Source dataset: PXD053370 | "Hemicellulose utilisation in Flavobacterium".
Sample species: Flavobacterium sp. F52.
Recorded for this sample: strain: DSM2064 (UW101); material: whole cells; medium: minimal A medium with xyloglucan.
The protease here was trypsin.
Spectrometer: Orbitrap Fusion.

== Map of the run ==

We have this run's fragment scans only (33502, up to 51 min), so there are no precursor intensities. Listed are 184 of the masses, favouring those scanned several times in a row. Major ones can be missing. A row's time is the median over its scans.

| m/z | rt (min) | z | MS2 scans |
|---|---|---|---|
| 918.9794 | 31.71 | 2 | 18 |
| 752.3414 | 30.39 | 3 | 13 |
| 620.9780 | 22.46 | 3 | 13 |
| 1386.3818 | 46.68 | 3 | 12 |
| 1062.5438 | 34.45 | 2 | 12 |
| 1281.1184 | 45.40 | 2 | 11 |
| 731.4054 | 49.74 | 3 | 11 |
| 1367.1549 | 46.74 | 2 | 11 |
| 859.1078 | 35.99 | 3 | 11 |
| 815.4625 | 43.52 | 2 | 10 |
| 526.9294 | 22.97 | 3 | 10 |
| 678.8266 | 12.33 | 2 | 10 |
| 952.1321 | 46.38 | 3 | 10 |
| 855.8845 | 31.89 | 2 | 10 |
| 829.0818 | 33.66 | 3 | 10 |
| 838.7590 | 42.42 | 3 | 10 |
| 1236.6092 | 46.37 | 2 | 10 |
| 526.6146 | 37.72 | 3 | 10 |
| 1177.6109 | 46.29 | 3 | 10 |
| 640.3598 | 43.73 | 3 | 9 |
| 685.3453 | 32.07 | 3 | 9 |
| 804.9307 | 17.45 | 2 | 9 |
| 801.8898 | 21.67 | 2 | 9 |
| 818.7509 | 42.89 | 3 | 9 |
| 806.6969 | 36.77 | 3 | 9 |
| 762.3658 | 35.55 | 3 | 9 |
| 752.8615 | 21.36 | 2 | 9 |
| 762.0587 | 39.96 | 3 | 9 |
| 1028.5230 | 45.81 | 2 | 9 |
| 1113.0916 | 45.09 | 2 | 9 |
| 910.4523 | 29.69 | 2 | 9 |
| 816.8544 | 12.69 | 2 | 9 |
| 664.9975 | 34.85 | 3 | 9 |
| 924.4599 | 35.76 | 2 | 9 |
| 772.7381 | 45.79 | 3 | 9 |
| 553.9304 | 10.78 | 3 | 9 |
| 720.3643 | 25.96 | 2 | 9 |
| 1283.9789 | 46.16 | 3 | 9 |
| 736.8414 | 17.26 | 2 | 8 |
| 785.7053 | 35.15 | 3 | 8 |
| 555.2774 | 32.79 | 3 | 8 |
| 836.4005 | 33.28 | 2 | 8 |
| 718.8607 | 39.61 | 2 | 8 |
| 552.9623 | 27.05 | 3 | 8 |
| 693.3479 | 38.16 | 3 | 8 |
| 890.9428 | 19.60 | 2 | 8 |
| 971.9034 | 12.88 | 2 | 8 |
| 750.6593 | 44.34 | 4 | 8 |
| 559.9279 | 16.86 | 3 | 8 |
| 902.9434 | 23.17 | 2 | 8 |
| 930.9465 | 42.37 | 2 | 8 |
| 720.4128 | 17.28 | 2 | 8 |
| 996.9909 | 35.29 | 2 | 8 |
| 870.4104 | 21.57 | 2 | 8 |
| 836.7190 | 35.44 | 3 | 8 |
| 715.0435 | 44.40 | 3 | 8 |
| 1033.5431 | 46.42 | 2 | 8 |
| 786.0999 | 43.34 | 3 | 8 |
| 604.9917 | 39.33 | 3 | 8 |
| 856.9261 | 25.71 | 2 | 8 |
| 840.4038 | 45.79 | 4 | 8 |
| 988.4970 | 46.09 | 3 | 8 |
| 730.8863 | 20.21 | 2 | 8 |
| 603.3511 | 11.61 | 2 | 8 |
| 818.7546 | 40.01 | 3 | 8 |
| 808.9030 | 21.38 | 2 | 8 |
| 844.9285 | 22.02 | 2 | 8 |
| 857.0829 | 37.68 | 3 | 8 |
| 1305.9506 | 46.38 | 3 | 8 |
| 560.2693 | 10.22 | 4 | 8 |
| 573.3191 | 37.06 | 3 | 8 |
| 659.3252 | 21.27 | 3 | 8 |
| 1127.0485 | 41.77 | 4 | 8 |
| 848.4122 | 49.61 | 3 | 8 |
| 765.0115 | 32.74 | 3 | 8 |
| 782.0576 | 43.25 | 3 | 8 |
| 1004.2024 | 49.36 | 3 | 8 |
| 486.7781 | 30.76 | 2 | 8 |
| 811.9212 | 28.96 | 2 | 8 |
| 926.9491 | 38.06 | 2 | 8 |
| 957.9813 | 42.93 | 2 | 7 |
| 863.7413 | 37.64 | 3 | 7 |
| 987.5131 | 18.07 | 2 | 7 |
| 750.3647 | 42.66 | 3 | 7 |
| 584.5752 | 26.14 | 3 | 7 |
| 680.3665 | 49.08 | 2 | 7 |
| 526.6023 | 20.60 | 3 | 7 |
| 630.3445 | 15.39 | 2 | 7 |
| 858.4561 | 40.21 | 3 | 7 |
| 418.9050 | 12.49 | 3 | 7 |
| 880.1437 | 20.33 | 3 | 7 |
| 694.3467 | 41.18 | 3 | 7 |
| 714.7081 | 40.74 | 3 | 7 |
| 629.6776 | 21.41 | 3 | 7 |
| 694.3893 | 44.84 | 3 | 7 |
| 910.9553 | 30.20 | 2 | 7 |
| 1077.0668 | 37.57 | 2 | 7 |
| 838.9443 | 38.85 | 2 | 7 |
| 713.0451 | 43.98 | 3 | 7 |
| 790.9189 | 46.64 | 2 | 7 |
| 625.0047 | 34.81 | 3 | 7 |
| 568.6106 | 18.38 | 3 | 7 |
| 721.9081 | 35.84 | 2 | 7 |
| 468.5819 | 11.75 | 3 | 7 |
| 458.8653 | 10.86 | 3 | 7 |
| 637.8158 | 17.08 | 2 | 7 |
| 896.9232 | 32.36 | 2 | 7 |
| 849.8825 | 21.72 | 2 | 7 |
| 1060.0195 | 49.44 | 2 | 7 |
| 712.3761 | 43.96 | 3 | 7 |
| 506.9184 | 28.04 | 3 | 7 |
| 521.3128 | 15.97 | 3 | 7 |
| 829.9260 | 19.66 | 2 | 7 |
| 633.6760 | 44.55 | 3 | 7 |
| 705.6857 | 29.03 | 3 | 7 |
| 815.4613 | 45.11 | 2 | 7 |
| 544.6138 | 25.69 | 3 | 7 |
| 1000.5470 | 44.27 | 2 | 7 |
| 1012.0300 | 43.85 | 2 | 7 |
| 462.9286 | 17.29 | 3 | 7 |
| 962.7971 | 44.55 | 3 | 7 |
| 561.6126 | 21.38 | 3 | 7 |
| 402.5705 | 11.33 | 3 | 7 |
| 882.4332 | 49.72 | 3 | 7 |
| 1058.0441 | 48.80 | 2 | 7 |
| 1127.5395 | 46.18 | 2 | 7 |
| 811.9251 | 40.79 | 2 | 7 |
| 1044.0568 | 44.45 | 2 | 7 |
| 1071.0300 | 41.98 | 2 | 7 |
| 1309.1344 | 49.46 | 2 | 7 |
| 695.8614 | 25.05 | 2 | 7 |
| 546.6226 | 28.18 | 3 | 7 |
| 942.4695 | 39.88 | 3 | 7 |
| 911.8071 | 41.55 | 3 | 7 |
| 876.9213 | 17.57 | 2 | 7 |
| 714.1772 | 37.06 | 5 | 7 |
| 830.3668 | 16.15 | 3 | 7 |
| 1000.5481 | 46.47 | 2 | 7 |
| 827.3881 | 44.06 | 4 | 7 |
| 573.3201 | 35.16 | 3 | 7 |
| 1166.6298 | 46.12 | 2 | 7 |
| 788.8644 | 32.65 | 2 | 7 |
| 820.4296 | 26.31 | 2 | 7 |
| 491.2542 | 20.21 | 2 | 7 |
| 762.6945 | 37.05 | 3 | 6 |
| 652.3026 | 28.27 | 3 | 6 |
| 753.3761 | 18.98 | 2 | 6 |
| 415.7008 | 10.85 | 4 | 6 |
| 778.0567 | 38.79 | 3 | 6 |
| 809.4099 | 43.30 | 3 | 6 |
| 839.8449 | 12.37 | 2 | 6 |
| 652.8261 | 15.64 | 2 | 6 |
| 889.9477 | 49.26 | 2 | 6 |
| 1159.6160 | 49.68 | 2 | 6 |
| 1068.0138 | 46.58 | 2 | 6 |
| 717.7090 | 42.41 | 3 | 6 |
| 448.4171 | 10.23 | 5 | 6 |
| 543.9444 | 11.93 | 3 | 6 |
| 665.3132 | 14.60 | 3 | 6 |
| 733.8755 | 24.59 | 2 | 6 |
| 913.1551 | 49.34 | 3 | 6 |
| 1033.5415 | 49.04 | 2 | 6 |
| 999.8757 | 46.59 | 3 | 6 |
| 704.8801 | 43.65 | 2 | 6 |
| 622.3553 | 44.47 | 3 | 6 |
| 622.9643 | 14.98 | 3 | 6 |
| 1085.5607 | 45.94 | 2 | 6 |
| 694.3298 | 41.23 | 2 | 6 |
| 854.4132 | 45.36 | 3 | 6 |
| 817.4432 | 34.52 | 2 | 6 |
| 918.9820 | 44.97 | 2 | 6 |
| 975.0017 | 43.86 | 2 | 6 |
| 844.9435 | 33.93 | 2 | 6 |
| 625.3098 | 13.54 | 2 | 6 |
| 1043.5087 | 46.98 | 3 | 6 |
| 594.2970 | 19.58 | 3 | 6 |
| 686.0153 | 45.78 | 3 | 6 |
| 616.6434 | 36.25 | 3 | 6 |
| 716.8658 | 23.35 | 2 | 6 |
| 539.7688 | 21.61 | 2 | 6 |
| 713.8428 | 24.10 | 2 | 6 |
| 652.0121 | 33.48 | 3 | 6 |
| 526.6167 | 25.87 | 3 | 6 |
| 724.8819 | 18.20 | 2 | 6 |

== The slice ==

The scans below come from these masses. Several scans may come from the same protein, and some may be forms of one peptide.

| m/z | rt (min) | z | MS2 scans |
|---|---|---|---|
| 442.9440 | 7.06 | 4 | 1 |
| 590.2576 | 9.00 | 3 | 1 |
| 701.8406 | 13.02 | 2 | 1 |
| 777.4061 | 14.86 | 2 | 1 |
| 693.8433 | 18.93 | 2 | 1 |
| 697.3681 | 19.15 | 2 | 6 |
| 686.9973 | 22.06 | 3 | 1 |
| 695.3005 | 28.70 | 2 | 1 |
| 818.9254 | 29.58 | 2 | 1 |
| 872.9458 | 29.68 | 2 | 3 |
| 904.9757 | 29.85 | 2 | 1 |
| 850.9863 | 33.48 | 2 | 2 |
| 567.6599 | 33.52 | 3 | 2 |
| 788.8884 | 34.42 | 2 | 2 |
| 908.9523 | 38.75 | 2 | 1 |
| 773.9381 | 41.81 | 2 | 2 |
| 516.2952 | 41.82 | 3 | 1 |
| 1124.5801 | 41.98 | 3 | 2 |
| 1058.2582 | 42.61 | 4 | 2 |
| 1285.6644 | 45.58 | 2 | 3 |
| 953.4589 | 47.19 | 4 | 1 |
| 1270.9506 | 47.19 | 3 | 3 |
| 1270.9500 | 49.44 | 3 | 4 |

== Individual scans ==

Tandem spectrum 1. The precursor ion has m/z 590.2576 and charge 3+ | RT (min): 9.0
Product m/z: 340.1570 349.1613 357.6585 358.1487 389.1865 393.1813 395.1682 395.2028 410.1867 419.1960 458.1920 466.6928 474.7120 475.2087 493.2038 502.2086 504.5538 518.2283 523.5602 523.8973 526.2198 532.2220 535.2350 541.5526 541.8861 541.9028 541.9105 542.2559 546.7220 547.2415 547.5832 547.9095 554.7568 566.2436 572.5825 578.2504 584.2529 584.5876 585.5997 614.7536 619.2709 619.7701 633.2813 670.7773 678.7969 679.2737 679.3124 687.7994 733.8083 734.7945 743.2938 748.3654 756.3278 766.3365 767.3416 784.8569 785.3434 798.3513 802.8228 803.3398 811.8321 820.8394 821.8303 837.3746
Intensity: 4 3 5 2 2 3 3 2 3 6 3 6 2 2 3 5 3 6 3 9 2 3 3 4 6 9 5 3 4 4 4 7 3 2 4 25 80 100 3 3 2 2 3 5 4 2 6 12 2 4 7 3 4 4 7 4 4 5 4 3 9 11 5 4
What each peak is:
* 542.2559 = y4
* 679.3124 = y5
* 340.1570 = y5++
* 766.3365 = y6
* 837.3746 = y7
* 419.1960 = y7++
* 554.7568 = y10++
* 619.2709 = y11++
* 687.7994 = y12++
* 756.3278 = y13++
* 504.5538 = y13+++
* 784.8569 = y14++
* 523.5602 = y14+++
* 547.2415 = y15+++
* 395.1682 = b4
* 532.2220 = b5
* 803.3398 = b8
* 466.6928 = b9++
* 502.2086 = b10++
* 743.2938 = b14++
* 811.8321 = b15++
* 395.2028 = y3-H2O
* 410.1867 = y7-H2O++
* 474.7120 = y8-H2O++
* 475.2087 = y8-NH3++
* 678.7969 = y12-H2O++
* 679.2737 = y12-NH3++
* 785.3434 = b8-H2O
* 493.2038 = b10-H2O++
* 802.8228 = b15-H2O++
* 584.2529 = precursor-H2O+++
* 584.5876 = precursor-NH3+++
* 619.7701 = y11++ 13C
Best hit: EAGHHEAAEASHEEHK (prob. 99%)

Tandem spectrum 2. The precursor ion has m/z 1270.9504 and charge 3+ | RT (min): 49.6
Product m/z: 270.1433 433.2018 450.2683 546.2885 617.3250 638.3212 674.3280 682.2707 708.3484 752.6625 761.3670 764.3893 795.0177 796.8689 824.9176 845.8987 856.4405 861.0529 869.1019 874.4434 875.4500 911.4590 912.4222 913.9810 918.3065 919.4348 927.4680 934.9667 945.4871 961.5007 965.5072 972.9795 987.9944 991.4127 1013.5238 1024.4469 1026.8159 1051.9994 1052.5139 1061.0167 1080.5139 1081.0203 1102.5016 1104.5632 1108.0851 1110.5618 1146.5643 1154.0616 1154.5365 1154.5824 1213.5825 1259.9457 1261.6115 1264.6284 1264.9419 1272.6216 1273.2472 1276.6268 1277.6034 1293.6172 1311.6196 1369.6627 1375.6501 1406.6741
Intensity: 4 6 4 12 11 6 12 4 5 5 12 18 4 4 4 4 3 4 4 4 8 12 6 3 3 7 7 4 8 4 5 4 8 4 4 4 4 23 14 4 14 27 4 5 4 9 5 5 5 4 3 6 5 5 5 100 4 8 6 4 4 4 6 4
What each peak is:
* 433.2018 = y4
* 546.2885 = y5
* 617.3250 = y6
* 764.3893 = y7
* 911.4590 = y8
* 1375.6501 = y12
* 845.8987 = y15++
* 919.4348 = y16++
* 1051.9994 = y19++
* 1080.5139 = y20++
* 1154.0616 = y21++
* 674.3280 = b7
* 761.3670 = b8
* 874.4434 = b9
* 945.4871 = b10
* 270.1433 = b3-H2O
* 856.4405 = b9-H2O
* 927.4680 = b10-H2O
* 1264.9419 = precursor-H2O+++
* 1081.0203 = y20++ 13C
Best hit: ISSSDALSLAGTGVSGTFGPPAFVSETEAYFFALNDGK (prob. 90%)

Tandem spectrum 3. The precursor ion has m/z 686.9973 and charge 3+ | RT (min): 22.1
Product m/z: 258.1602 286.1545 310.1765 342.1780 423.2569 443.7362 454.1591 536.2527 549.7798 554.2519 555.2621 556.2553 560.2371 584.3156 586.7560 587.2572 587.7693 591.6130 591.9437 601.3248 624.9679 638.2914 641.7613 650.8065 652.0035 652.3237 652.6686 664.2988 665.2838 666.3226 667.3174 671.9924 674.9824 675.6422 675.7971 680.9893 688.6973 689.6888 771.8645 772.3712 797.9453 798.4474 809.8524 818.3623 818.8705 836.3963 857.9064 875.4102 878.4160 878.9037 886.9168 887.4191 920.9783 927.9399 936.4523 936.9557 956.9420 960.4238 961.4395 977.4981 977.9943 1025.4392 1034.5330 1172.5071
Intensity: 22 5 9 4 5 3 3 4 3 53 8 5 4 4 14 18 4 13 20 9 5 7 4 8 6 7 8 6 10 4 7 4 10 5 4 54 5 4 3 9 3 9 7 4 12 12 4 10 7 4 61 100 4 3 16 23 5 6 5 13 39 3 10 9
What each peak is: -
Best hit: unidentified

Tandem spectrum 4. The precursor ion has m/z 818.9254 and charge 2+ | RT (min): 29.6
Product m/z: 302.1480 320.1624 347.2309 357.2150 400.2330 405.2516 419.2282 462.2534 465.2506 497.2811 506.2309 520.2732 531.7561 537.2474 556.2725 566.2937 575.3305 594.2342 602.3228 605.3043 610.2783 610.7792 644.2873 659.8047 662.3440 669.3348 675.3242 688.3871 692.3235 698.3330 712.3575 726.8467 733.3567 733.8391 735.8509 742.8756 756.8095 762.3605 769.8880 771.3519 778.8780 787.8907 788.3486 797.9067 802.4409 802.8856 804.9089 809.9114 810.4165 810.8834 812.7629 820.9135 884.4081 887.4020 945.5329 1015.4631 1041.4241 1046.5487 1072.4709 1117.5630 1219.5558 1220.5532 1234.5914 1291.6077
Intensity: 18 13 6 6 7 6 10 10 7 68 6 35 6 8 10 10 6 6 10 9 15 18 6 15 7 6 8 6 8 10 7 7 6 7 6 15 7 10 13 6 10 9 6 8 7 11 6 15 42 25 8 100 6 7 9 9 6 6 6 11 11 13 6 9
What each peak is:
* 347.2309 = y3
* 462.2534 = y4
* 575.3305 = y5
* 945.5329 = y8
* 1117.5630 = y10
* 698.3330 = y12++
* 405.2516 = b3
* 520.2732 = b4
* 692.3235 = b6
* 531.7561 = b9++
* 400.2330 = y7-H2O++
* 809.9114 = precursor-H2O++
* 810.4165 = precursor-NH3++
Best hit: KLYDGDQELIDLSK (prob. 99%)
Protein: a variant or close relative of Bifunctional aconitate hydratase 2/2-methylisocitrate dehydratase (NU08_1187, A0A444W1I3, Flavobacterium anhuiense)
Likely co-fragmented peptide: ATFVFGQM[+15.9949]NEPPGAR, 2+, precursor 819.39. Ions: b4 419.2282, y5 497.2811, b5 566.2937, y8 887.4020, y9 1015.4631

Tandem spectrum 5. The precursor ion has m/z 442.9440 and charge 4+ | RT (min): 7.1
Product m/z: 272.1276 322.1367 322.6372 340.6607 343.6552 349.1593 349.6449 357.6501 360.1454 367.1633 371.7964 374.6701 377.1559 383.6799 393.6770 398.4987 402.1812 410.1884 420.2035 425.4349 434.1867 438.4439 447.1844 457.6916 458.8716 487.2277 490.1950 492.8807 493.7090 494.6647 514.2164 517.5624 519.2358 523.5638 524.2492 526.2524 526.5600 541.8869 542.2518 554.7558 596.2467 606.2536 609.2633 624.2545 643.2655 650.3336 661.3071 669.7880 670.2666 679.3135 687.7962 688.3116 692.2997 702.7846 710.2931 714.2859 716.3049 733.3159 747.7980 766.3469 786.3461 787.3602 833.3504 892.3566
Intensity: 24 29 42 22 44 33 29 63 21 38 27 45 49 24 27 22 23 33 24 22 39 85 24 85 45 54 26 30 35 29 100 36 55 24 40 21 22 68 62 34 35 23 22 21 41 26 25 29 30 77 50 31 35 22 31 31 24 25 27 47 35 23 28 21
The same neutral mass as scan 1, in a different charge state, but 2 min earlier. The peaks in common include that scan's y4, y5, y6, y10++, y12++ and y14+++.
What each peak is:
* 542.2518 = y4
* 679.3135 = y5
* 766.3469 = y6
* 383.6799 = y6++
* 519.2358 = y9++
* 554.7558 = y10++
* 687.7962 = y12++
* 458.8716 = y12+++
* 523.5638 = y14+++
* 402.1812 = b8++
* 524.2492 = y4-H2O
* 661.3071 = y5-H2O
* 374.6701 = y6-H2O++
* 410.1884 = y7-H2O++
* 377.1559 = b4-H2O
* 514.2164 = b5-H2O
* 643.2655 = b6-H2O
* 322.1367 = b6-H2O++
* 714.2859 = b7-H2O
* 357.6501 = b7-H2O++
* 457.6916 = b9-H2O++
* 669.7880 = b13-H2O++
* 438.4439 = precursor-H2O++++
Best hit: EAGHHEAAEASHEEHK (prob. 99%)

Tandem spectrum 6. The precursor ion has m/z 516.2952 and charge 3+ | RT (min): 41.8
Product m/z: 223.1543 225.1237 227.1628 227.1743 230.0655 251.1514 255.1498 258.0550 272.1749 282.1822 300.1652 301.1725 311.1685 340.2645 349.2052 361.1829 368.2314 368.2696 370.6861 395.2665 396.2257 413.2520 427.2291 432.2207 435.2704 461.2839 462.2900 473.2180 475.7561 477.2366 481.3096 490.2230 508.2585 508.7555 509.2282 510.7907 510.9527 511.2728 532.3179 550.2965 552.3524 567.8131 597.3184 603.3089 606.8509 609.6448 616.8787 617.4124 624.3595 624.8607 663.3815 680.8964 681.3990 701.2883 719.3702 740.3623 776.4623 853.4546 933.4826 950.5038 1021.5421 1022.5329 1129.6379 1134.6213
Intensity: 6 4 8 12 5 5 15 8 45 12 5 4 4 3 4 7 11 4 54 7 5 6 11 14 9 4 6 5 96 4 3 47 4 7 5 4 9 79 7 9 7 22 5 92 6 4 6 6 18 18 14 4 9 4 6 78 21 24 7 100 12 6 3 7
What each peak is:
* 361.1829 = y3
* 490.2230 = y4
* 603.3089 = y5
* 740.3623 = y6
* 370.6861 = y6++
* 853.4546 = y7
* 427.2291 = y7++
* 950.5038 = y8
* 475.7561 = y8++
* 1021.5421 = y9
* 511.2728 = y9++
* 1134.6213 = y10
* 567.8131 = y10++
* 624.3595 = y11++
* 680.8964 = y12++
* 300.1652 = b2
* 413.2520 = b3
* 933.4826 = y8-NH3
* 272.1749 = a2
* 223.1543 = int IH-CO
* 227.1743 = int LL
* 251.1514 = int IH
* 282.1822 = int LAP
* 395.2665 = int LLAP
* 461.2839 = int PIHL
* 719.3702 = int PIHLEE
* 624.8607 = y11++ 13C
Best hit: WLLLAPIHLEEGR (prob. 99%)
Protein: UvrABC system protein A (SAMN02927916_1489, A0ABY0LIG4, Flavobacterium anhuiense)

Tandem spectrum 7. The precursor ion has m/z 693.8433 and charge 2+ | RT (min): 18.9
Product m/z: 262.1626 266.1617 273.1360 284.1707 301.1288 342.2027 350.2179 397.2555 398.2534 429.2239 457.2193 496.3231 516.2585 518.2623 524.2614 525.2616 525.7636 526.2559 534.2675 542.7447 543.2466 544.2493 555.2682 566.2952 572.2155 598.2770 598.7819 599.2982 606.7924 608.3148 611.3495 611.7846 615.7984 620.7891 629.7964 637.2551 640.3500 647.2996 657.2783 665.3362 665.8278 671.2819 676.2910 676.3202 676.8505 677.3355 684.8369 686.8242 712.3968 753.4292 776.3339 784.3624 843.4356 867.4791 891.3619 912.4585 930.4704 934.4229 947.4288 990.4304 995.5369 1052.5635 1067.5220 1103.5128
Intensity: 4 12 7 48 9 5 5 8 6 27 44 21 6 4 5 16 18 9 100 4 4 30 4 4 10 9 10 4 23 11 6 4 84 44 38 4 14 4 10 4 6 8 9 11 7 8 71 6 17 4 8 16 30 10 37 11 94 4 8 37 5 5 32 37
What each peak is:
* 284.1707 = y2
* 397.2555 = y3
* 496.3231 = y4
* 611.3495 = y5
* 712.3968 = y6
* 843.4356 = y7
* 930.4704 = y8
* 1067.5220 = y9
* 534.2675 = y9++
* 615.7984 = y10++
* 665.3362 = y11++
* 457.2193 = b4
* 544.2493 = b5
* 776.3339 = b7
* 891.3619 = b8
* 990.4304 = b9
* 1103.5128 = b10
* 620.7891 = b11++
* 266.1617 = y2-H2O
* 912.4585 = y8-H2O
* 525.2616 = y9-H2O++
* 606.7924 = y10-H2O++
* 657.2783 = b6-H2O
* 611.7846 = b11-H2O++
* 429.2239 = a4
* 516.2585 = a5
* 684.8369 = precursor-H2O++
* 273.1360 = int YH-CO
* 301.1288 = int YH
* 350.2179 = int VIH
* 525.7636 = y9-H2O++ 13C
Best hit: GVYHSMTDVIHK (prob. 99%)
Protein: Bifunctional aconitate hydratase 2/2-methylisocitrate dehydratase (NU08_1187, A0A444W1I3, Flavobacterium anhuiense)

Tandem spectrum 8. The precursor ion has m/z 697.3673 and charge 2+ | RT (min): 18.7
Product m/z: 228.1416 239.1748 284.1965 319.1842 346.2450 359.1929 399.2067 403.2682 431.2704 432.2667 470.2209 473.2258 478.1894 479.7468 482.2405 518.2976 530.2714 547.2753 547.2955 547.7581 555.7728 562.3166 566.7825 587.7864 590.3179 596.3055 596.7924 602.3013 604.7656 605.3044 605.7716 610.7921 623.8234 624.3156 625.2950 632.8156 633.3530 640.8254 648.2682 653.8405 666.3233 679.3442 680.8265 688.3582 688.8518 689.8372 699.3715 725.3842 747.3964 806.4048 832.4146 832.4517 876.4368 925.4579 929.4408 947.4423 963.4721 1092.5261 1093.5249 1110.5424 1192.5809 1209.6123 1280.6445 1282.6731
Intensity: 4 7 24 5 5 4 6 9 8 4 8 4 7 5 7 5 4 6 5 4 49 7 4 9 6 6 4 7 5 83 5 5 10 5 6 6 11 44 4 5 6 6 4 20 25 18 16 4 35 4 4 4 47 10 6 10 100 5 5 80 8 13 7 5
What each peak is:
* 346.2450 = y3
* 562.3166 = y5
* 633.3530 = y6
* 747.3964 = y7
* 876.4368 = y8
* 963.4721 = y9
* 482.2405 = y9++
* 1110.5424 = y10
* 555.7728 = y10++
* 1209.6123 = y11
* 605.3044 = y11++
* 1280.6445 = y12
* 640.8254 = y12++
* 284.1965 = b3
* 431.2704 = b4
* 518.2976 = b5
* 832.4146 = b8
* 947.4423 = b9
* 624.3156 = b12++
* 1092.5261 = y10-H2O
* 1093.5249 = y10-NH3
* 1192.5809 = y11-NH3
* 596.3055 = y11-H2O++
* 596.7924 = y11-NH3++
* 929.4408 = b9-H2O
* 403.2682 = a4
* 688.3582 = precursor-H2O++
* 688.8518 = precursor-NH3++
* 478.1894 = int FSEN
Best hit: IAVFSENADTAKK (prob. 99%)

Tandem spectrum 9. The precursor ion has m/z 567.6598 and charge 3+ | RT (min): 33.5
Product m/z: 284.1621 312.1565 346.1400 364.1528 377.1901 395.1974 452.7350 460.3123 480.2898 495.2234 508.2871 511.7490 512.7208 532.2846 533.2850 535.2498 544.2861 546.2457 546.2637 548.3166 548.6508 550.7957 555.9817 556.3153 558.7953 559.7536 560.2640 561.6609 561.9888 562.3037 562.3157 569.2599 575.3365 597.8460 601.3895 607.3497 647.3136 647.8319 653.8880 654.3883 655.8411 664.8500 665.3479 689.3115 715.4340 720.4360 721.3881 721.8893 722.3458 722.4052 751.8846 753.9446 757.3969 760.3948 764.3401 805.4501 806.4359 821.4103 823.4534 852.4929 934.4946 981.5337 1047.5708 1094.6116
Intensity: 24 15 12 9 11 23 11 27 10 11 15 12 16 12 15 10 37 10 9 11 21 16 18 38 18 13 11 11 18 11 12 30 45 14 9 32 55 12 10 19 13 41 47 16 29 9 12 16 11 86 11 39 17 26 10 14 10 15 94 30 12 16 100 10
What each peak is:
* 601.3895 = y5
* 715.4340 = y6
* 852.4929 = y7
* 981.5337 = y8
* 1094.6116 = y9
* 653.8880 = y11++
* 753.9446 = y13++
* 548.6508 = y14+++
* 395.1974 = b4
* 508.2871 = b5
* 607.3497 = b6
* 720.4360 = b7
* 550.7957 = b10++
* 664.8500 = b12++
* 721.3881 = b13++
* 377.1901 = b4-H2O
* 655.8411 = b12-H2O++
* 480.2898 = a5
* 561.6609 = precursor-H2O+++
* 561.9888 = precursor-NH3+++
* 665.3479 = b12++ 13C
* 721.8893 = b13++ 13C
Best hit: GHSIIVIEHNLDLIK (prob. 99%)
Protein: UvrABC system protein A (SAMN02927916_1489, A0ABY0LIG4, Flavobacterium anhuiense)

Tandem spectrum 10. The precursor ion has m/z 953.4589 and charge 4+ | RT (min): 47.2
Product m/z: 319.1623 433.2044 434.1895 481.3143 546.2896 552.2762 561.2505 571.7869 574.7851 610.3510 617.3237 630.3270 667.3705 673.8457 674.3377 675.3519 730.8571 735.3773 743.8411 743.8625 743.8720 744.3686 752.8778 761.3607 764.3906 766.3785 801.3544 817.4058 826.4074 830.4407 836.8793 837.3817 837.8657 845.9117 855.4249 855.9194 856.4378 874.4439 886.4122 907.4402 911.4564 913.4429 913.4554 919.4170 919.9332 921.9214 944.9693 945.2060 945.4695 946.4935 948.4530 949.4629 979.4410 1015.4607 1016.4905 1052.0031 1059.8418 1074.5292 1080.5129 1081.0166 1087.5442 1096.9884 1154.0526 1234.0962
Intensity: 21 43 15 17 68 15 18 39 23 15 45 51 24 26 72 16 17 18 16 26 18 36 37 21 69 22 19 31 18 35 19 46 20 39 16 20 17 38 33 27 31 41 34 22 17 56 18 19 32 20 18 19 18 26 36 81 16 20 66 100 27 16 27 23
Same neutral mass as scan 2, in a different charge state, but 2 min earlier. Shared peaks include scan 2's y5, y6, y7, y8, y15++, y19++, y20++ and y21++.
What each peak is:
* 319.1623 = y3
* 433.2044 = y4
* 546.2896 = y5
* 617.3237 = y6
* 764.3906 = y7
* 911.4564 = y8
* 1074.5292 = y9
* 845.9117 = y15++
* 1052.0031 = y19++
* 1080.5129 = y20++
* 1154.0526 = y21++
* 561.2505 = b6
* 674.3377 = b7
* 761.3607 = b8
* 874.4439 = b9
* 743.8411 = y13-H2O++
* 837.3817 = y15-NH3++
* 856.4378 = b9-H2O
* 1081.0166 = y20++ 13C
Best hit: ISSSDALSLAGTGVSGTFGPPAFVSETEAYFFALNDGK (prob. 90%)

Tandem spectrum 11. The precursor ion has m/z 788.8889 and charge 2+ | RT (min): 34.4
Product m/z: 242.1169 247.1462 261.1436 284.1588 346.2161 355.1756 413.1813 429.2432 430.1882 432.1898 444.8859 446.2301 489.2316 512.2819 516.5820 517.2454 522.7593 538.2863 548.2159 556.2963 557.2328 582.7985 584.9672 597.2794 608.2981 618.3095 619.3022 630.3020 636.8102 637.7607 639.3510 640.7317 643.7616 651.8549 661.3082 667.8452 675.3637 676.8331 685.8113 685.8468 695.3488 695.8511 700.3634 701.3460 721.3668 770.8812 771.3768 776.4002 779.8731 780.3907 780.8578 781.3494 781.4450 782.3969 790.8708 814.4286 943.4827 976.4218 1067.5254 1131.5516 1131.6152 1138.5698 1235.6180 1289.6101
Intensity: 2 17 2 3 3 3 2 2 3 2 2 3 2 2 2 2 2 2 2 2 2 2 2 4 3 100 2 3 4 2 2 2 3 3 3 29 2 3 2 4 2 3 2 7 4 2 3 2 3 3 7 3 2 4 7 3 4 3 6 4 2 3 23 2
What each peak is:
* 538.2863 = y4
* 701.3460 = y5
* 814.4286 = y6
* 943.4827 = y7
* 522.7593 = y8++
* 1131.5516 = y9
* 1289.6101 = y11
* 446.2301 = b5
* 608.2981 = y10-NH3++
* 636.8102 = y11-NH3++
* 685.8468 = y12-H2O++
* 779.8731 = precursor-H2O++
* 780.3907 = precursor-NH3++
Best hit: STVGTSTEIYDYIK (prob. 75%); or STVGTSTEIYDYLK (prob. 10%)
Protein: UvrABC system protein A (SAMN02927916_1489, A0ABY0LIG4, Flavobacterium anhuiense)

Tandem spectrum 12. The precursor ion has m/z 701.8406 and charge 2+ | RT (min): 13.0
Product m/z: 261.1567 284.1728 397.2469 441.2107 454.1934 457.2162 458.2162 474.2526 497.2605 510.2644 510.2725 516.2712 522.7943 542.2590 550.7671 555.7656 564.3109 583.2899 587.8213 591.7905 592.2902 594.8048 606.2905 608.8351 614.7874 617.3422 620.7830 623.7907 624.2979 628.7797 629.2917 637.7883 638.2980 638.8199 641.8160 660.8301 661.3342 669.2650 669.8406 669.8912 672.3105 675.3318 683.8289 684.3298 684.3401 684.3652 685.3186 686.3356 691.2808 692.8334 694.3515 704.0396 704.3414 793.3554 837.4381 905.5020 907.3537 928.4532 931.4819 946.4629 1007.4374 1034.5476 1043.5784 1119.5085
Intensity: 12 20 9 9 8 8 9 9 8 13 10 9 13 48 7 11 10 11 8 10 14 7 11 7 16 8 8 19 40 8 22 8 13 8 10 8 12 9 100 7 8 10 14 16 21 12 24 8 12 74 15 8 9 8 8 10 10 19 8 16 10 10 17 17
Relative to scan 7, the neutral mass is about 15.99 Da heavier. Shared peaks include scan 7's b4, y2 and y3. Moved by the same mass, divided by the ion's charge: that scan's b8 to 907.3537, b10 to 1119.5085, b11++ to 628.7797, y8 to 946.4629, y9++ to 542.2590.
What each peak is:
* 284.1728 = y2
* 397.2469 = y3
* 946.4629 = y8
* 542.2590 = y9++
* 623.7907 = y10++
* 457.2162 = b4
* 691.2808 = b6
* 907.3537 = b8
* 1119.5085 = b10
* 628.7797 = b11++
* 928.4532 = y8-H2O
* 510.2644 = y9-CH4SO++
* 591.7905 = y10-CH4SO++
* 614.7874 = y10-H2O++
* 669.8406 = precursor-CH4SO++
* 692.8334 = precursor-H2O++
* 592.2902 = y10-CH4SO++ 13C
Best hit: GVYHSM[+15.9949]TDVIHK (prob. 99%)
Protein: Bifunctional aconitate hydratase 2/2-methylisocitrate dehydratase (NU08_1187, A0A444W1I3, Flavobacterium anhuiense)

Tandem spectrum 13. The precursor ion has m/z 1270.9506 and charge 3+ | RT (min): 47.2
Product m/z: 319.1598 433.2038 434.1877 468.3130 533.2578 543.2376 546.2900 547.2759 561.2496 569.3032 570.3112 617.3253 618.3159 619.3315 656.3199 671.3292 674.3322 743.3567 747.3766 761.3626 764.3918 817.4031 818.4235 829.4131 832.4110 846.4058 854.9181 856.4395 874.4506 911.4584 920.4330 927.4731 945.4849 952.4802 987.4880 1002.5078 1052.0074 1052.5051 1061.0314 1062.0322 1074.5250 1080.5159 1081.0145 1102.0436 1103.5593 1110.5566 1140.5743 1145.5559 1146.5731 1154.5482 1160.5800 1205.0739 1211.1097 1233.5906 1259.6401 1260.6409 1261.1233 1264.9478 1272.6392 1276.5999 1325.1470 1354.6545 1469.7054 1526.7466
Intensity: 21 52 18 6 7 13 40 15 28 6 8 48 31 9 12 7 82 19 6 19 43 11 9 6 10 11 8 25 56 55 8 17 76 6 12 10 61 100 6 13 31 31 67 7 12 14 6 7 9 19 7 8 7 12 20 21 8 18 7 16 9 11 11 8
Same precursor as scan 2, but 2 min earlier. Shared peaks include scan 2's b10, y4, y5, y6, y7, y8, y19++ and y20++.
What each peak is:
* 319.1598 = y3
* 433.2038 = y4
* 546.2900 = y5
* 617.3253 = y6
* 764.3918 = y7
* 911.4584 = y8
* 1074.5250 = y9
* 1145.5559 = y10
* 1052.0074 = y19++
* 1080.5159 = y20++
* 1276.5999 = y24++
* 1354.6545 = y26++
* 561.2496 = b6
* 674.3322 = b7
* 761.3626 = b8
* 874.4506 = b9
* 945.4849 = b10
* 1002.5078 = b11
* 1103.5593 = b12
* 1160.5800 = b13
* 1259.6401 = b14
* 747.3766 = y7-NH3
* 543.2376 = b6-H2O
* 656.3199 = b7-H2O
* 743.3567 = b8-H2O
* 856.4395 = b9-H2O
* 927.4731 = b10-H2O
* 533.2578 = a6
* 1264.9478 = precursor-H2O+++
* 1052.5051 = y19++ 13C
* 1081.0145 = y20++ 13C
* 1260.6409 = b14 13C
Best hit: ISSSDALSLAGTGVSGTFGPPAFVSETEAYFFALNDGK (prob. 99%)

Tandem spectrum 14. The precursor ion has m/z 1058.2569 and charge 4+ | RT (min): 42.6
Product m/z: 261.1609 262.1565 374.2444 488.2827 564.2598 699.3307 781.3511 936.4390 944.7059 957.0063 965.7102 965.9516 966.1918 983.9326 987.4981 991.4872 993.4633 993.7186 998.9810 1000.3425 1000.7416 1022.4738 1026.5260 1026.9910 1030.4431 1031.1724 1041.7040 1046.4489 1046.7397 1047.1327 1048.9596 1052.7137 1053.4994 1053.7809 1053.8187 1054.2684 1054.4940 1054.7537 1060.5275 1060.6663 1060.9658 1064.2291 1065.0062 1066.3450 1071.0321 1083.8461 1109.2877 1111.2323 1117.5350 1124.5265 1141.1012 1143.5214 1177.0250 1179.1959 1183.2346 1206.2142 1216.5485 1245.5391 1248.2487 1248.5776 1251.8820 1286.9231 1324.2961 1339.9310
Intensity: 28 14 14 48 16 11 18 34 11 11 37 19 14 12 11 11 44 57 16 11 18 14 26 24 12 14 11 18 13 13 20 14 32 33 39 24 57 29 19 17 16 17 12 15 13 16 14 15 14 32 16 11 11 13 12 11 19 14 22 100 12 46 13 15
What each peak is:
* 781.3511 = y6
* 699.3307 = y11++
* 1248.2487 = y31+++
* 261.1609 = b2
* 374.2444 = b3
* 488.2827 = b4
* 1248.5776 = y21-H2O++
Best hit: IFINPIYPDYHTELFPDSILNNESPQDYIENEPHR (prob. 60%)

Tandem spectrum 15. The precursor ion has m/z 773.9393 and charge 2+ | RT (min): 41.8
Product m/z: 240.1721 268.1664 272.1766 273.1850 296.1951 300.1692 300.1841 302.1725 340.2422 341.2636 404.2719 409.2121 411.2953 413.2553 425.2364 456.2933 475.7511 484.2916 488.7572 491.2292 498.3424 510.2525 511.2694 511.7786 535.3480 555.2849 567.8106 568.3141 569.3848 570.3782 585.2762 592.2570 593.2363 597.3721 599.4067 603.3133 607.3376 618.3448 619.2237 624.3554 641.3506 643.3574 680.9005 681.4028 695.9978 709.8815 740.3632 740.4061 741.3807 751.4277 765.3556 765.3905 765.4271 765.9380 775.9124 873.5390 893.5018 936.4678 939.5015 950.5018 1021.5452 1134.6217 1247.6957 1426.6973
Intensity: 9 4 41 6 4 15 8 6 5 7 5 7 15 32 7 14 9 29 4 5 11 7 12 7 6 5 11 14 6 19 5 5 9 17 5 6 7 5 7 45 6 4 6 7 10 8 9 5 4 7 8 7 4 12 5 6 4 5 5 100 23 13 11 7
Same neutral mass as scan 6, at another charge and at about the same time. The peaks in common include scan 6's y8, y8++, y9, y9++, y10, y10++, y11++ and y12++.
What each peak is:
* 603.3133 = y5
* 740.3632 = y6
* 950.5018 = y8
* 475.7511 = y8++
* 1021.5452 = y9
* 511.2694 = y9++
* 1134.6217 = y10
* 567.8106 = y10++
* 1247.6957 = y11
* 624.3554 = y11++
* 680.9005 = y12++
* 300.1692 = b2
* 413.2553 = b3
* 597.3721 = b5
* 272.1766 = a2
* 765.4271 = precursor-NH3++
* 411.2953 = int LLLA
* 568.3141 = y10++ 13C
* 681.4028 = y12++ 13C
Best hit: WLLLAPIHLEEGR (prob. 99%)
Protein: UvrABC system protein A (SAMN02927916_1489, A0ABY0LIG4, Flavobacterium anhuiense)

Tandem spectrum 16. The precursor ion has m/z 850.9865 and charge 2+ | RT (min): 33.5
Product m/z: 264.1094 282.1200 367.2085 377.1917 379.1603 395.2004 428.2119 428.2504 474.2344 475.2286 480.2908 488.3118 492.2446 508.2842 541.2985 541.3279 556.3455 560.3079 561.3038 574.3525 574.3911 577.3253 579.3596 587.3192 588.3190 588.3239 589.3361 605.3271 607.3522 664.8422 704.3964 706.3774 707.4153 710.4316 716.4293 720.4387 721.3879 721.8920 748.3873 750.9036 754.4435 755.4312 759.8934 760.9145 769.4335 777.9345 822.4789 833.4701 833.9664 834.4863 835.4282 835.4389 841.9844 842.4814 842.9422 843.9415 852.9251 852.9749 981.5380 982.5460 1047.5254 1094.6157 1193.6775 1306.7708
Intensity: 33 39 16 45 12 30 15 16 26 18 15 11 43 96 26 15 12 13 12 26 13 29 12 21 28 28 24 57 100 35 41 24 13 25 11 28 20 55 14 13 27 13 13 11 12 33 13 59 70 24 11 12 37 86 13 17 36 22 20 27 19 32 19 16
The same neutral mass as scan 9, at another charge and at about the same time. Shared peaks include scan 9's b4, b5, b6, b7, b12++, b13++, y8 and y9.
What each peak is:
* 488.3118 = y4
* 981.5380 = y8
* 1094.6157 = y9
* 1193.6775 = y10
* 1306.7708 = y11
* 710.4316 = y12++
* 822.4789 = y14++
* 282.1200 = b3
* 395.2004 = b4
* 508.2842 = b5
* 607.3522 = b6
* 720.4387 = b7
* 664.8422 = b12++
* 721.3879 = b13++
* 777.9345 = b14++
* 834.4863 = y7-H2O
* 264.1094 = b3-H2O
* 377.1917 = b4-H2O
* 589.3361 = b6-H2O
* 769.4335 = b14-NH3++
* 367.2085 = a4
* 480.2908 = a5
* 579.3596 = a6
* 841.9844 = precursor-H2O++
* 842.4814 = precursor-NH3++
Best hit: GHSIIVIEHNLDLIK (prob. 99%)
Protein: UvrABC system protein A (SAMN02927916_1489, A0ABY0LIG4, Flavobacterium anhuiense)

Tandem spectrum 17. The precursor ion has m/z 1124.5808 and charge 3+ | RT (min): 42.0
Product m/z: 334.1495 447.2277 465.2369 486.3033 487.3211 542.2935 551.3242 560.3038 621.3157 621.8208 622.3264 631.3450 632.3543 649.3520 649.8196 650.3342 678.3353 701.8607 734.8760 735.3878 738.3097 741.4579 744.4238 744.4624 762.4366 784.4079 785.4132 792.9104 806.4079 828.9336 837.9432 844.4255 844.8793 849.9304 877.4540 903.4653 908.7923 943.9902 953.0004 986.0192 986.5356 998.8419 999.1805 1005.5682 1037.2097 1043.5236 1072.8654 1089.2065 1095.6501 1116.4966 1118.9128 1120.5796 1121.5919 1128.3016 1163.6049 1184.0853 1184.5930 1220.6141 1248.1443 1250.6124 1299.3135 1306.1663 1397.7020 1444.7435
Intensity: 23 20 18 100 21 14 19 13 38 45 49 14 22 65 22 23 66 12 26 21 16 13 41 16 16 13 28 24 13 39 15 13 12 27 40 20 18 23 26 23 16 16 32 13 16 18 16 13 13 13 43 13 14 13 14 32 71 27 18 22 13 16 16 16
What each peak is:
* 486.3033 = y4
* 621.3157 = y11++
* 649.8196 = y12++
* 678.3353 = y13++
* 734.8760 = y14++
* 784.4079 = y15++
* 849.9304 = y16++
* 1184.0853 = y23++
* 1248.1443 = y24++
* 1397.7020 = y27++
* 998.8419 = y29+++
* 465.2369 = b4
* 649.3520 = b6
* 762.4366 = b7
* 877.4540 = b8
* 1005.5682 = b9
* 701.8607 = b13++
* 1220.6141 = b24++
* 447.2277 = b4-H2O
* 560.3038 = b5-H2O
* 631.3450 = b6-H2O
* 744.4238 = b7-H2O
* 792.9104 = b15-H2O++
* 828.9336 = b16-NH3++
* 943.9902 = b18-NH3++
* 1118.9128 = precursor-NH3+++
* 621.8208 = y11++ 13C
* 622.3264 = y11++ 13C2
* 999.1805 = y29+++ 13C
* 1184.5930 = y23++ 13C
Best hit: TYLSLALDKPANDISAMVIGGHGDTTMIPLTR (prob. 90%)
Protein: Malate dehydrogenase (mdh, A0AAC9GGR4, Flavobacterium anhuiense)

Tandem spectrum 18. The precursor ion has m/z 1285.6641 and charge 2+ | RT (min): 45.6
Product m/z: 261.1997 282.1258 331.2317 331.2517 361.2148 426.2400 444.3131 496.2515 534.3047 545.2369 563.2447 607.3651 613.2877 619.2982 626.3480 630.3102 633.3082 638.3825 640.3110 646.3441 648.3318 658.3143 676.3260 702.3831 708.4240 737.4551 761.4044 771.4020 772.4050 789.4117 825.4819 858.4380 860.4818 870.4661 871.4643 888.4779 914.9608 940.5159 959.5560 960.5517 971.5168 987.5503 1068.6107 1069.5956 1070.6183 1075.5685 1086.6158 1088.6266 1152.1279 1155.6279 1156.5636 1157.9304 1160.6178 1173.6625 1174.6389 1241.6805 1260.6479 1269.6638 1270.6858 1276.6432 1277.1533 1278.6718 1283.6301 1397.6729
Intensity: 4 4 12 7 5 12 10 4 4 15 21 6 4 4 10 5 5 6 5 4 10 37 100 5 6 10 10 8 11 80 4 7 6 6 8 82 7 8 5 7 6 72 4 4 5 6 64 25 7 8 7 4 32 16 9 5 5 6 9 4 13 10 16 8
What each peak is:
* 331.2317 = y3
* 444.3131 = y4
* 708.4240 = y6
* 940.5159 = y8
* 1283.6301 = y11
* 1397.6729 = y12
* 1160.6178 = y21++
* 563.2447 = b5
* 676.3260 = b6
* 789.4117 = b7
* 888.4779 = b8
* 987.5503 = b9
* 1086.6158 = b10
* 1173.6625 = b11
* 633.3082 = y11-H2O++
* 545.2369 = b5-H2O
* 658.3143 = b6-H2O
* 771.4020 = b7-H2O
* 870.4661 = b8-H2O
* 871.4643 = b8-NH3
* 1068.6107 = b10-H2O
* 1069.5956 = b10-NH3
* 1155.6279 = b11-H2O
* 1269.6638 = b12-H2O
* 648.3318 = a6
* 860.4818 = a8
* 959.5560 = a9
* 1276.6432 = precursor-H2O++
* 1277.1533 = precursor-NH3++
* 638.3825 = int PNTIIV
Best hit: YSPNTIIVVVSNPMDTMTYLALK (prob. 99%)
Protein: Malate dehydrogenase (mdh, A0AAC9GGR4, Flavobacterium anhuiense)

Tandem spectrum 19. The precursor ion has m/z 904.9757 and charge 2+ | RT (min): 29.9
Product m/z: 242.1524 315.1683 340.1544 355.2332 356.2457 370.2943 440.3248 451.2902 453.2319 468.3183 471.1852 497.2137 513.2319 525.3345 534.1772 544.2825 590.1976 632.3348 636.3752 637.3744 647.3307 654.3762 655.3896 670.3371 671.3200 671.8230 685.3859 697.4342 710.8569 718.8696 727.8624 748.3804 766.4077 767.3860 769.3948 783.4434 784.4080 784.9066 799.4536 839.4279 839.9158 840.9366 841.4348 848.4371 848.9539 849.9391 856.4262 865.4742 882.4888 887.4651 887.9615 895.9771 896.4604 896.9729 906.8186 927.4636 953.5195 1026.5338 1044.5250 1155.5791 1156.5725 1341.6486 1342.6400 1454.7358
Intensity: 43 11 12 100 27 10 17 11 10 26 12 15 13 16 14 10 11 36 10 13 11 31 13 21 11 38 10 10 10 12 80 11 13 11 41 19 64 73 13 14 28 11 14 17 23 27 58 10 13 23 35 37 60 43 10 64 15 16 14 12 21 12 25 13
What each peak is:
* 632.3348 = y5
* 769.3948 = y6
* 856.4262 = y7
* 927.4636 = y8
* 1026.5338 = y9
* 1155.5791 = y10
* 1341.6486 = y12
* 671.3200 = y12++
* 1454.7358 = y13
* 727.8624 = y13++
* 784.4080 = y14++
* 848.4371 = y15++
* 242.1524 = b2
* 355.2332 = b3
* 468.3183 = b4
* 525.3345 = b5
* 654.3762 = b6
* 882.4888 = b8
* 953.5195 = b9
* 710.8569 = b13++
* 767.3860 = b14++
* 718.8696 = y13-H2O++
* 839.4279 = y15-H2O++
* 839.9158 = y15-NH3++
* 451.2902 = b4-NH3
* 636.3752 = b6-H2O
* 766.4077 = b7-NH3
* 865.4742 = b8-NH3
* 440.3248 = a4
* 895.9771 = precursor-H2O++
* 896.4604 = precursor-NH3++
* 784.9066 = y14++ 13C
Best hit: IQLLGEEVASHNEITR (prob. 99%)

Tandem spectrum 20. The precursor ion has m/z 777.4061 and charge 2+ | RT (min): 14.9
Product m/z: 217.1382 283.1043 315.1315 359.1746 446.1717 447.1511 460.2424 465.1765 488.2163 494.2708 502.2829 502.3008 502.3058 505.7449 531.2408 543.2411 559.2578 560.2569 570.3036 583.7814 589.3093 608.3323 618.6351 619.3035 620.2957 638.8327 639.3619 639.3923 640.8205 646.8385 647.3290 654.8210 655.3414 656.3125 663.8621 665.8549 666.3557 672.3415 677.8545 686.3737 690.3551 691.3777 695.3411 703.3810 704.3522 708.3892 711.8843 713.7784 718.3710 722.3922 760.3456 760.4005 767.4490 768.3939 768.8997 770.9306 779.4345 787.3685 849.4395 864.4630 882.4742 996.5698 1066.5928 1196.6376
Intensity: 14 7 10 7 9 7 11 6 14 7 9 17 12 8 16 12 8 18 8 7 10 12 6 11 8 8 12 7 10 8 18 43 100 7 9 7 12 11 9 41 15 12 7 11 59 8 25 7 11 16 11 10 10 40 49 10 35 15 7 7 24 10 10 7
What each peak is:
* 502.3008 = y5
* 639.3619 = y6
* 767.4490 = y7
* 882.4742 = y8
* 1066.5928 = y10
* 655.3414 = y12++
* 711.8843 = y13++
* 359.1746 = b3
* 488.2163 = b4
* 559.2578 = b5
* 672.3415 = b6
* 787.3685 = b7
* 583.7814 = b10++
* 619.3035 = b11++
* 654.8210 = b12++
* 704.3522 = b13++
* 864.4630 = y8-H2O
* 589.3093 = y11-H2O++
* 646.8385 = y12-NH3++
* 703.3810 = y13-NH3++
* 695.3411 = b13-H2O++
* 217.1382 = a2
* 768.3939 = precursor-H2O++
* 768.8997 = precursor-NH3++
* 315.1315 = int NEA
* 494.2708 = int LDKH
Best hit: MINEALDKHNAAVK (prob. 99%)

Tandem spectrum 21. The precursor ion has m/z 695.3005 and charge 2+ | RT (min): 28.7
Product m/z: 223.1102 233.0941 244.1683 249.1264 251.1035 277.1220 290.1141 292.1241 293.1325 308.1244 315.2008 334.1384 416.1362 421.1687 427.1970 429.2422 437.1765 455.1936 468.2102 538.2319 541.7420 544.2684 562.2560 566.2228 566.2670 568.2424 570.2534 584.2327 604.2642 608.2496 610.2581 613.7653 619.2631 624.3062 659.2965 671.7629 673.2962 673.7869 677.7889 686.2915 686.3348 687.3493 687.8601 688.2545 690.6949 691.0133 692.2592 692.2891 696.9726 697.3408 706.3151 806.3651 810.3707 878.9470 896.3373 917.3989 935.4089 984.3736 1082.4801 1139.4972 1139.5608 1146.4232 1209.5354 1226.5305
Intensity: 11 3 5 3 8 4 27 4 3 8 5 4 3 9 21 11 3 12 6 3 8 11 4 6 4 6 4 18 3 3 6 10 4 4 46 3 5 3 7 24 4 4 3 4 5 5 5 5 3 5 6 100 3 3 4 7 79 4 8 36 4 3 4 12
What each peak is:
* 244.1683 = y2
* 315.2008 = y3
* 429.2422 = y4
* 544.2684 = y5
* 659.2965 = y6
* 806.3651 = y7
* 935.4089 = y8
* 468.2102 = y8++
* 1082.4801 = y9
* 541.7420 = y9++
* 1139.4972 = y10
* 570.2534 = y10++
* 1226.5305 = y11
* 613.7653 = y11++
* 251.1035 = b2
* 308.1244 = b3
* 455.1936 = b4
* 584.2327 = b5
* 1146.4232 = b10
* 917.3989 = y8-H2O
* 233.0941 = b2-H2O
* 290.1141 = b3-H2O
* 437.1765 = b4-H2O
* 566.2228 = b5-H2O
* 223.1102 = a2
* 427.1970 = a4
* 686.2915 = precursor-H2O++
* 334.1384 = int GFE
* 421.1687 = int SGFE
Best hit: YSGFEFDDNAPK (prob. 99%)
Protein: Bifunctional aconitate hydratase 2/2-methylisocitrate dehydratase (NU08_1187, A0A444W1I3, Flavobacterium anhuiense)

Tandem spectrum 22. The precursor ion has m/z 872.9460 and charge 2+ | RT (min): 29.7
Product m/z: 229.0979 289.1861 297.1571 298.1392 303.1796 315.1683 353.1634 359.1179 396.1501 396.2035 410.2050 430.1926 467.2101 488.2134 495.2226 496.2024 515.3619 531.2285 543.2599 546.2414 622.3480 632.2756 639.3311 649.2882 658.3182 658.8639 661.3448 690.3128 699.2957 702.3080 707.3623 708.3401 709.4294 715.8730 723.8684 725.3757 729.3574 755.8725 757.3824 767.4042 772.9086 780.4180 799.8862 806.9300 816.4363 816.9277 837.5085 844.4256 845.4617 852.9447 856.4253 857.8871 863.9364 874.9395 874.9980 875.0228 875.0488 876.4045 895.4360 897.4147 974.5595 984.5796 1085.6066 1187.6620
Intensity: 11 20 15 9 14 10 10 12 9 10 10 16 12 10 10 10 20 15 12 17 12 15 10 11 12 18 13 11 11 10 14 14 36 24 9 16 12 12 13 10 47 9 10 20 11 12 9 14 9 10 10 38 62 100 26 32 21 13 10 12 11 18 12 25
What each peak is:
* 289.1861 = y3
* 515.3619 = y5
* 709.4294 = y7
* 837.5085 = y8
* 984.5796 = y9
* 1085.6066 = y10
* 715.8730 = y13++
* 315.1683 = b3
* 430.1926 = b4
* 799.8862 = b15++
* 707.3623 = y13-NH3++
* 806.9300 = y15-H2O++
* 297.1571 = b3-H2O
* 298.1392 = b3-NH3
* 755.8725 = b14-NH3++
* 863.9364 = precursor-H2O++
Best hit: NSLDETTFQGHLLAAK (prob. 99%)

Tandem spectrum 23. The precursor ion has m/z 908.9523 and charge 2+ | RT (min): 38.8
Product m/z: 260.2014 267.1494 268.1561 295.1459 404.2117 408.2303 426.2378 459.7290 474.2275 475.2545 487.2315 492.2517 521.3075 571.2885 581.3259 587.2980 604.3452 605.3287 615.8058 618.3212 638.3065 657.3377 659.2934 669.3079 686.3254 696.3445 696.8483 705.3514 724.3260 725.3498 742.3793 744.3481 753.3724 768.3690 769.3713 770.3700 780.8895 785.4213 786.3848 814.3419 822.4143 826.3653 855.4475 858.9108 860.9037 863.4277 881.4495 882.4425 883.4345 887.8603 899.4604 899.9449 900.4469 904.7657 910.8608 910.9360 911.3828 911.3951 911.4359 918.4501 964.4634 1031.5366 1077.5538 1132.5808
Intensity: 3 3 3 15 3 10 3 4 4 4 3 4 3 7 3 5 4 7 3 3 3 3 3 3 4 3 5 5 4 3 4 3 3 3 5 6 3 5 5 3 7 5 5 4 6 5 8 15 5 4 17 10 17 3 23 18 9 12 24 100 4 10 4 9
What each peak is:
* 404.2117 = y4
* 475.2545 = y5
* 918.4501 = y10
* 459.7290 = y10++
* 1031.5366 = y11
* 1132.5808 = y12
* 705.3514 = y14++
* 295.1459 = b2
* 408.2303 = b3
* 571.2885 = b4
* 786.3848 = b6
* 899.4604 = b7
* 696.3445 = y14-H2O++
* 696.8483 = y14-NH3++
* 753.3724 = y15-NH3++
* 768.3690 = b6-H2O
* 881.4495 = b7-H2O
* 882.4425 = b7-NH3
* 267.1494 = a2
* 899.9449 = precursor-H2O++
* 900.4469 = precursor-NH3++
Best hit: FFIYNTLPGTTSAAGEK (prob. 99%)
Protein: Bifunctional aconitate hydratase 2/2-methylisocitrate dehydratase (NU08_1187, A0A444W1I3, Flavobacterium anhuiense)

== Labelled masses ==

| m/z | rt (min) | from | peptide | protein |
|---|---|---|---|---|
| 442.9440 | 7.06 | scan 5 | EAGHHEAAEASHEEHK | - |
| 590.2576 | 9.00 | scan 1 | EAGHHEAAEASHEEHK | - |
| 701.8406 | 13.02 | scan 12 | GVYHSM[+15.9949]TDVIHK | Bifunctional aconitate hydratase 2/2-methylisocitrate dehydratase (A0A444W1I3) |
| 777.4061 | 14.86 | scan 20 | MINEALDKHNAAVK | - |
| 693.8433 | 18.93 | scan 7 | GVYHSMTDVIHK | Bifunctional aconitate hydratase 2/2-methylisocitrate dehydratase (A0A444W1I3) |
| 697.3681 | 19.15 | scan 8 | IAVFSENADTAKK | - |
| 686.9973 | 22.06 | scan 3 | unknown | - |
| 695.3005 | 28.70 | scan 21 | YSGFEFDDNAPK | Bifunctional aconitate hydratase 2/2-methylisocitrate dehydratase (A0A444W1I3) |
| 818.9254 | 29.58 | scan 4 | KLYDGDQELIDLSK | a variant or close relative of Bifunctional aconitate hydratase 2/2-methylisocitrate dehydratase (A0A444W1I3) |
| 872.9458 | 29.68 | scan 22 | NSLDETTFQGHLLAAK | - |
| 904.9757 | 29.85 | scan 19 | IQLLGEEVASHNEITR | - |
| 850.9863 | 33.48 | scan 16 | GHSIIVIEHNLDLIK | UvrABC system protein A (A0ABY0LIG4) |
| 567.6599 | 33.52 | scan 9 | GHSIIVIEHNLDLIK | UvrABC system protein A (A0ABY0LIG4) |
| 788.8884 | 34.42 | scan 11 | STVGTSTEIYDYIK (I or L uncertain) | UvrABC system protein A (A0ABY0LIG4) |
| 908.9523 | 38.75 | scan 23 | FFIYNTLPGTTSAAGEK | Bifunctional aconitate hydratase 2/2-methylisocitrate dehydratase (A0A444W1I3) |
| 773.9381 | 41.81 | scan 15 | WLLLAPIHLEEGR | UvrABC system protein A (A0ABY0LIG4) |
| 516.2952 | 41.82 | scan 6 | WLLLAPIHLEEGR | UvrABC system protein A (A0ABY0LIG4) |
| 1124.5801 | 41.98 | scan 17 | TYLSLALDKPANDISAMVIGGHGDTTMIPLTR | mdh |
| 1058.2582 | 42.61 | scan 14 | IFINPIYPDYHTELFPDSILNNESPQDYIENEPHR (uncertain) | - |
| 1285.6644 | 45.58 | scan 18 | YSPNTIIVVVSNPMDTMTYLALK | mdh |
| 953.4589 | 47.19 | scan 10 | ISSSDALSLAGTGVSGTFGPPAFVSETEAYFFALNDGK | - |
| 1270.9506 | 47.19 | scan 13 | ISSSDALSLAGTGVSGTFGPPAFVSETEAYFFALNDGK | - |
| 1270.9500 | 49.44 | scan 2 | ISSSDALSLAGTGVSGTFGPPAFVSETEAYFFALNDGK | - |

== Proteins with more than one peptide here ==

- Scans 4, 7, 12, 21 and 23: 4 peptides of Bifunctional aconitate hydratase 2/2-methylisocitrate dehydratase (NU08_1187, A0A444W1I3, Flavobacterium anhuiense) or of its close relatives.
- Scans 6, 9, 11, 15 and 16: 3 peptides of UvrABC system protein A (SAMN02927916_1489, A0ABY0LIG4, Flavobacterium anhuiense). These scans cover residues 106-119, 158-170 and 873-887 of its 931 residues.
- Scans 17 and 18: 2 peptides of Malate dehydrogenase (mdh, A0AAC9GGR4, Flavobacterium anhuiense). These scans cover residues 109-131 and 154-185 of its 311 residues.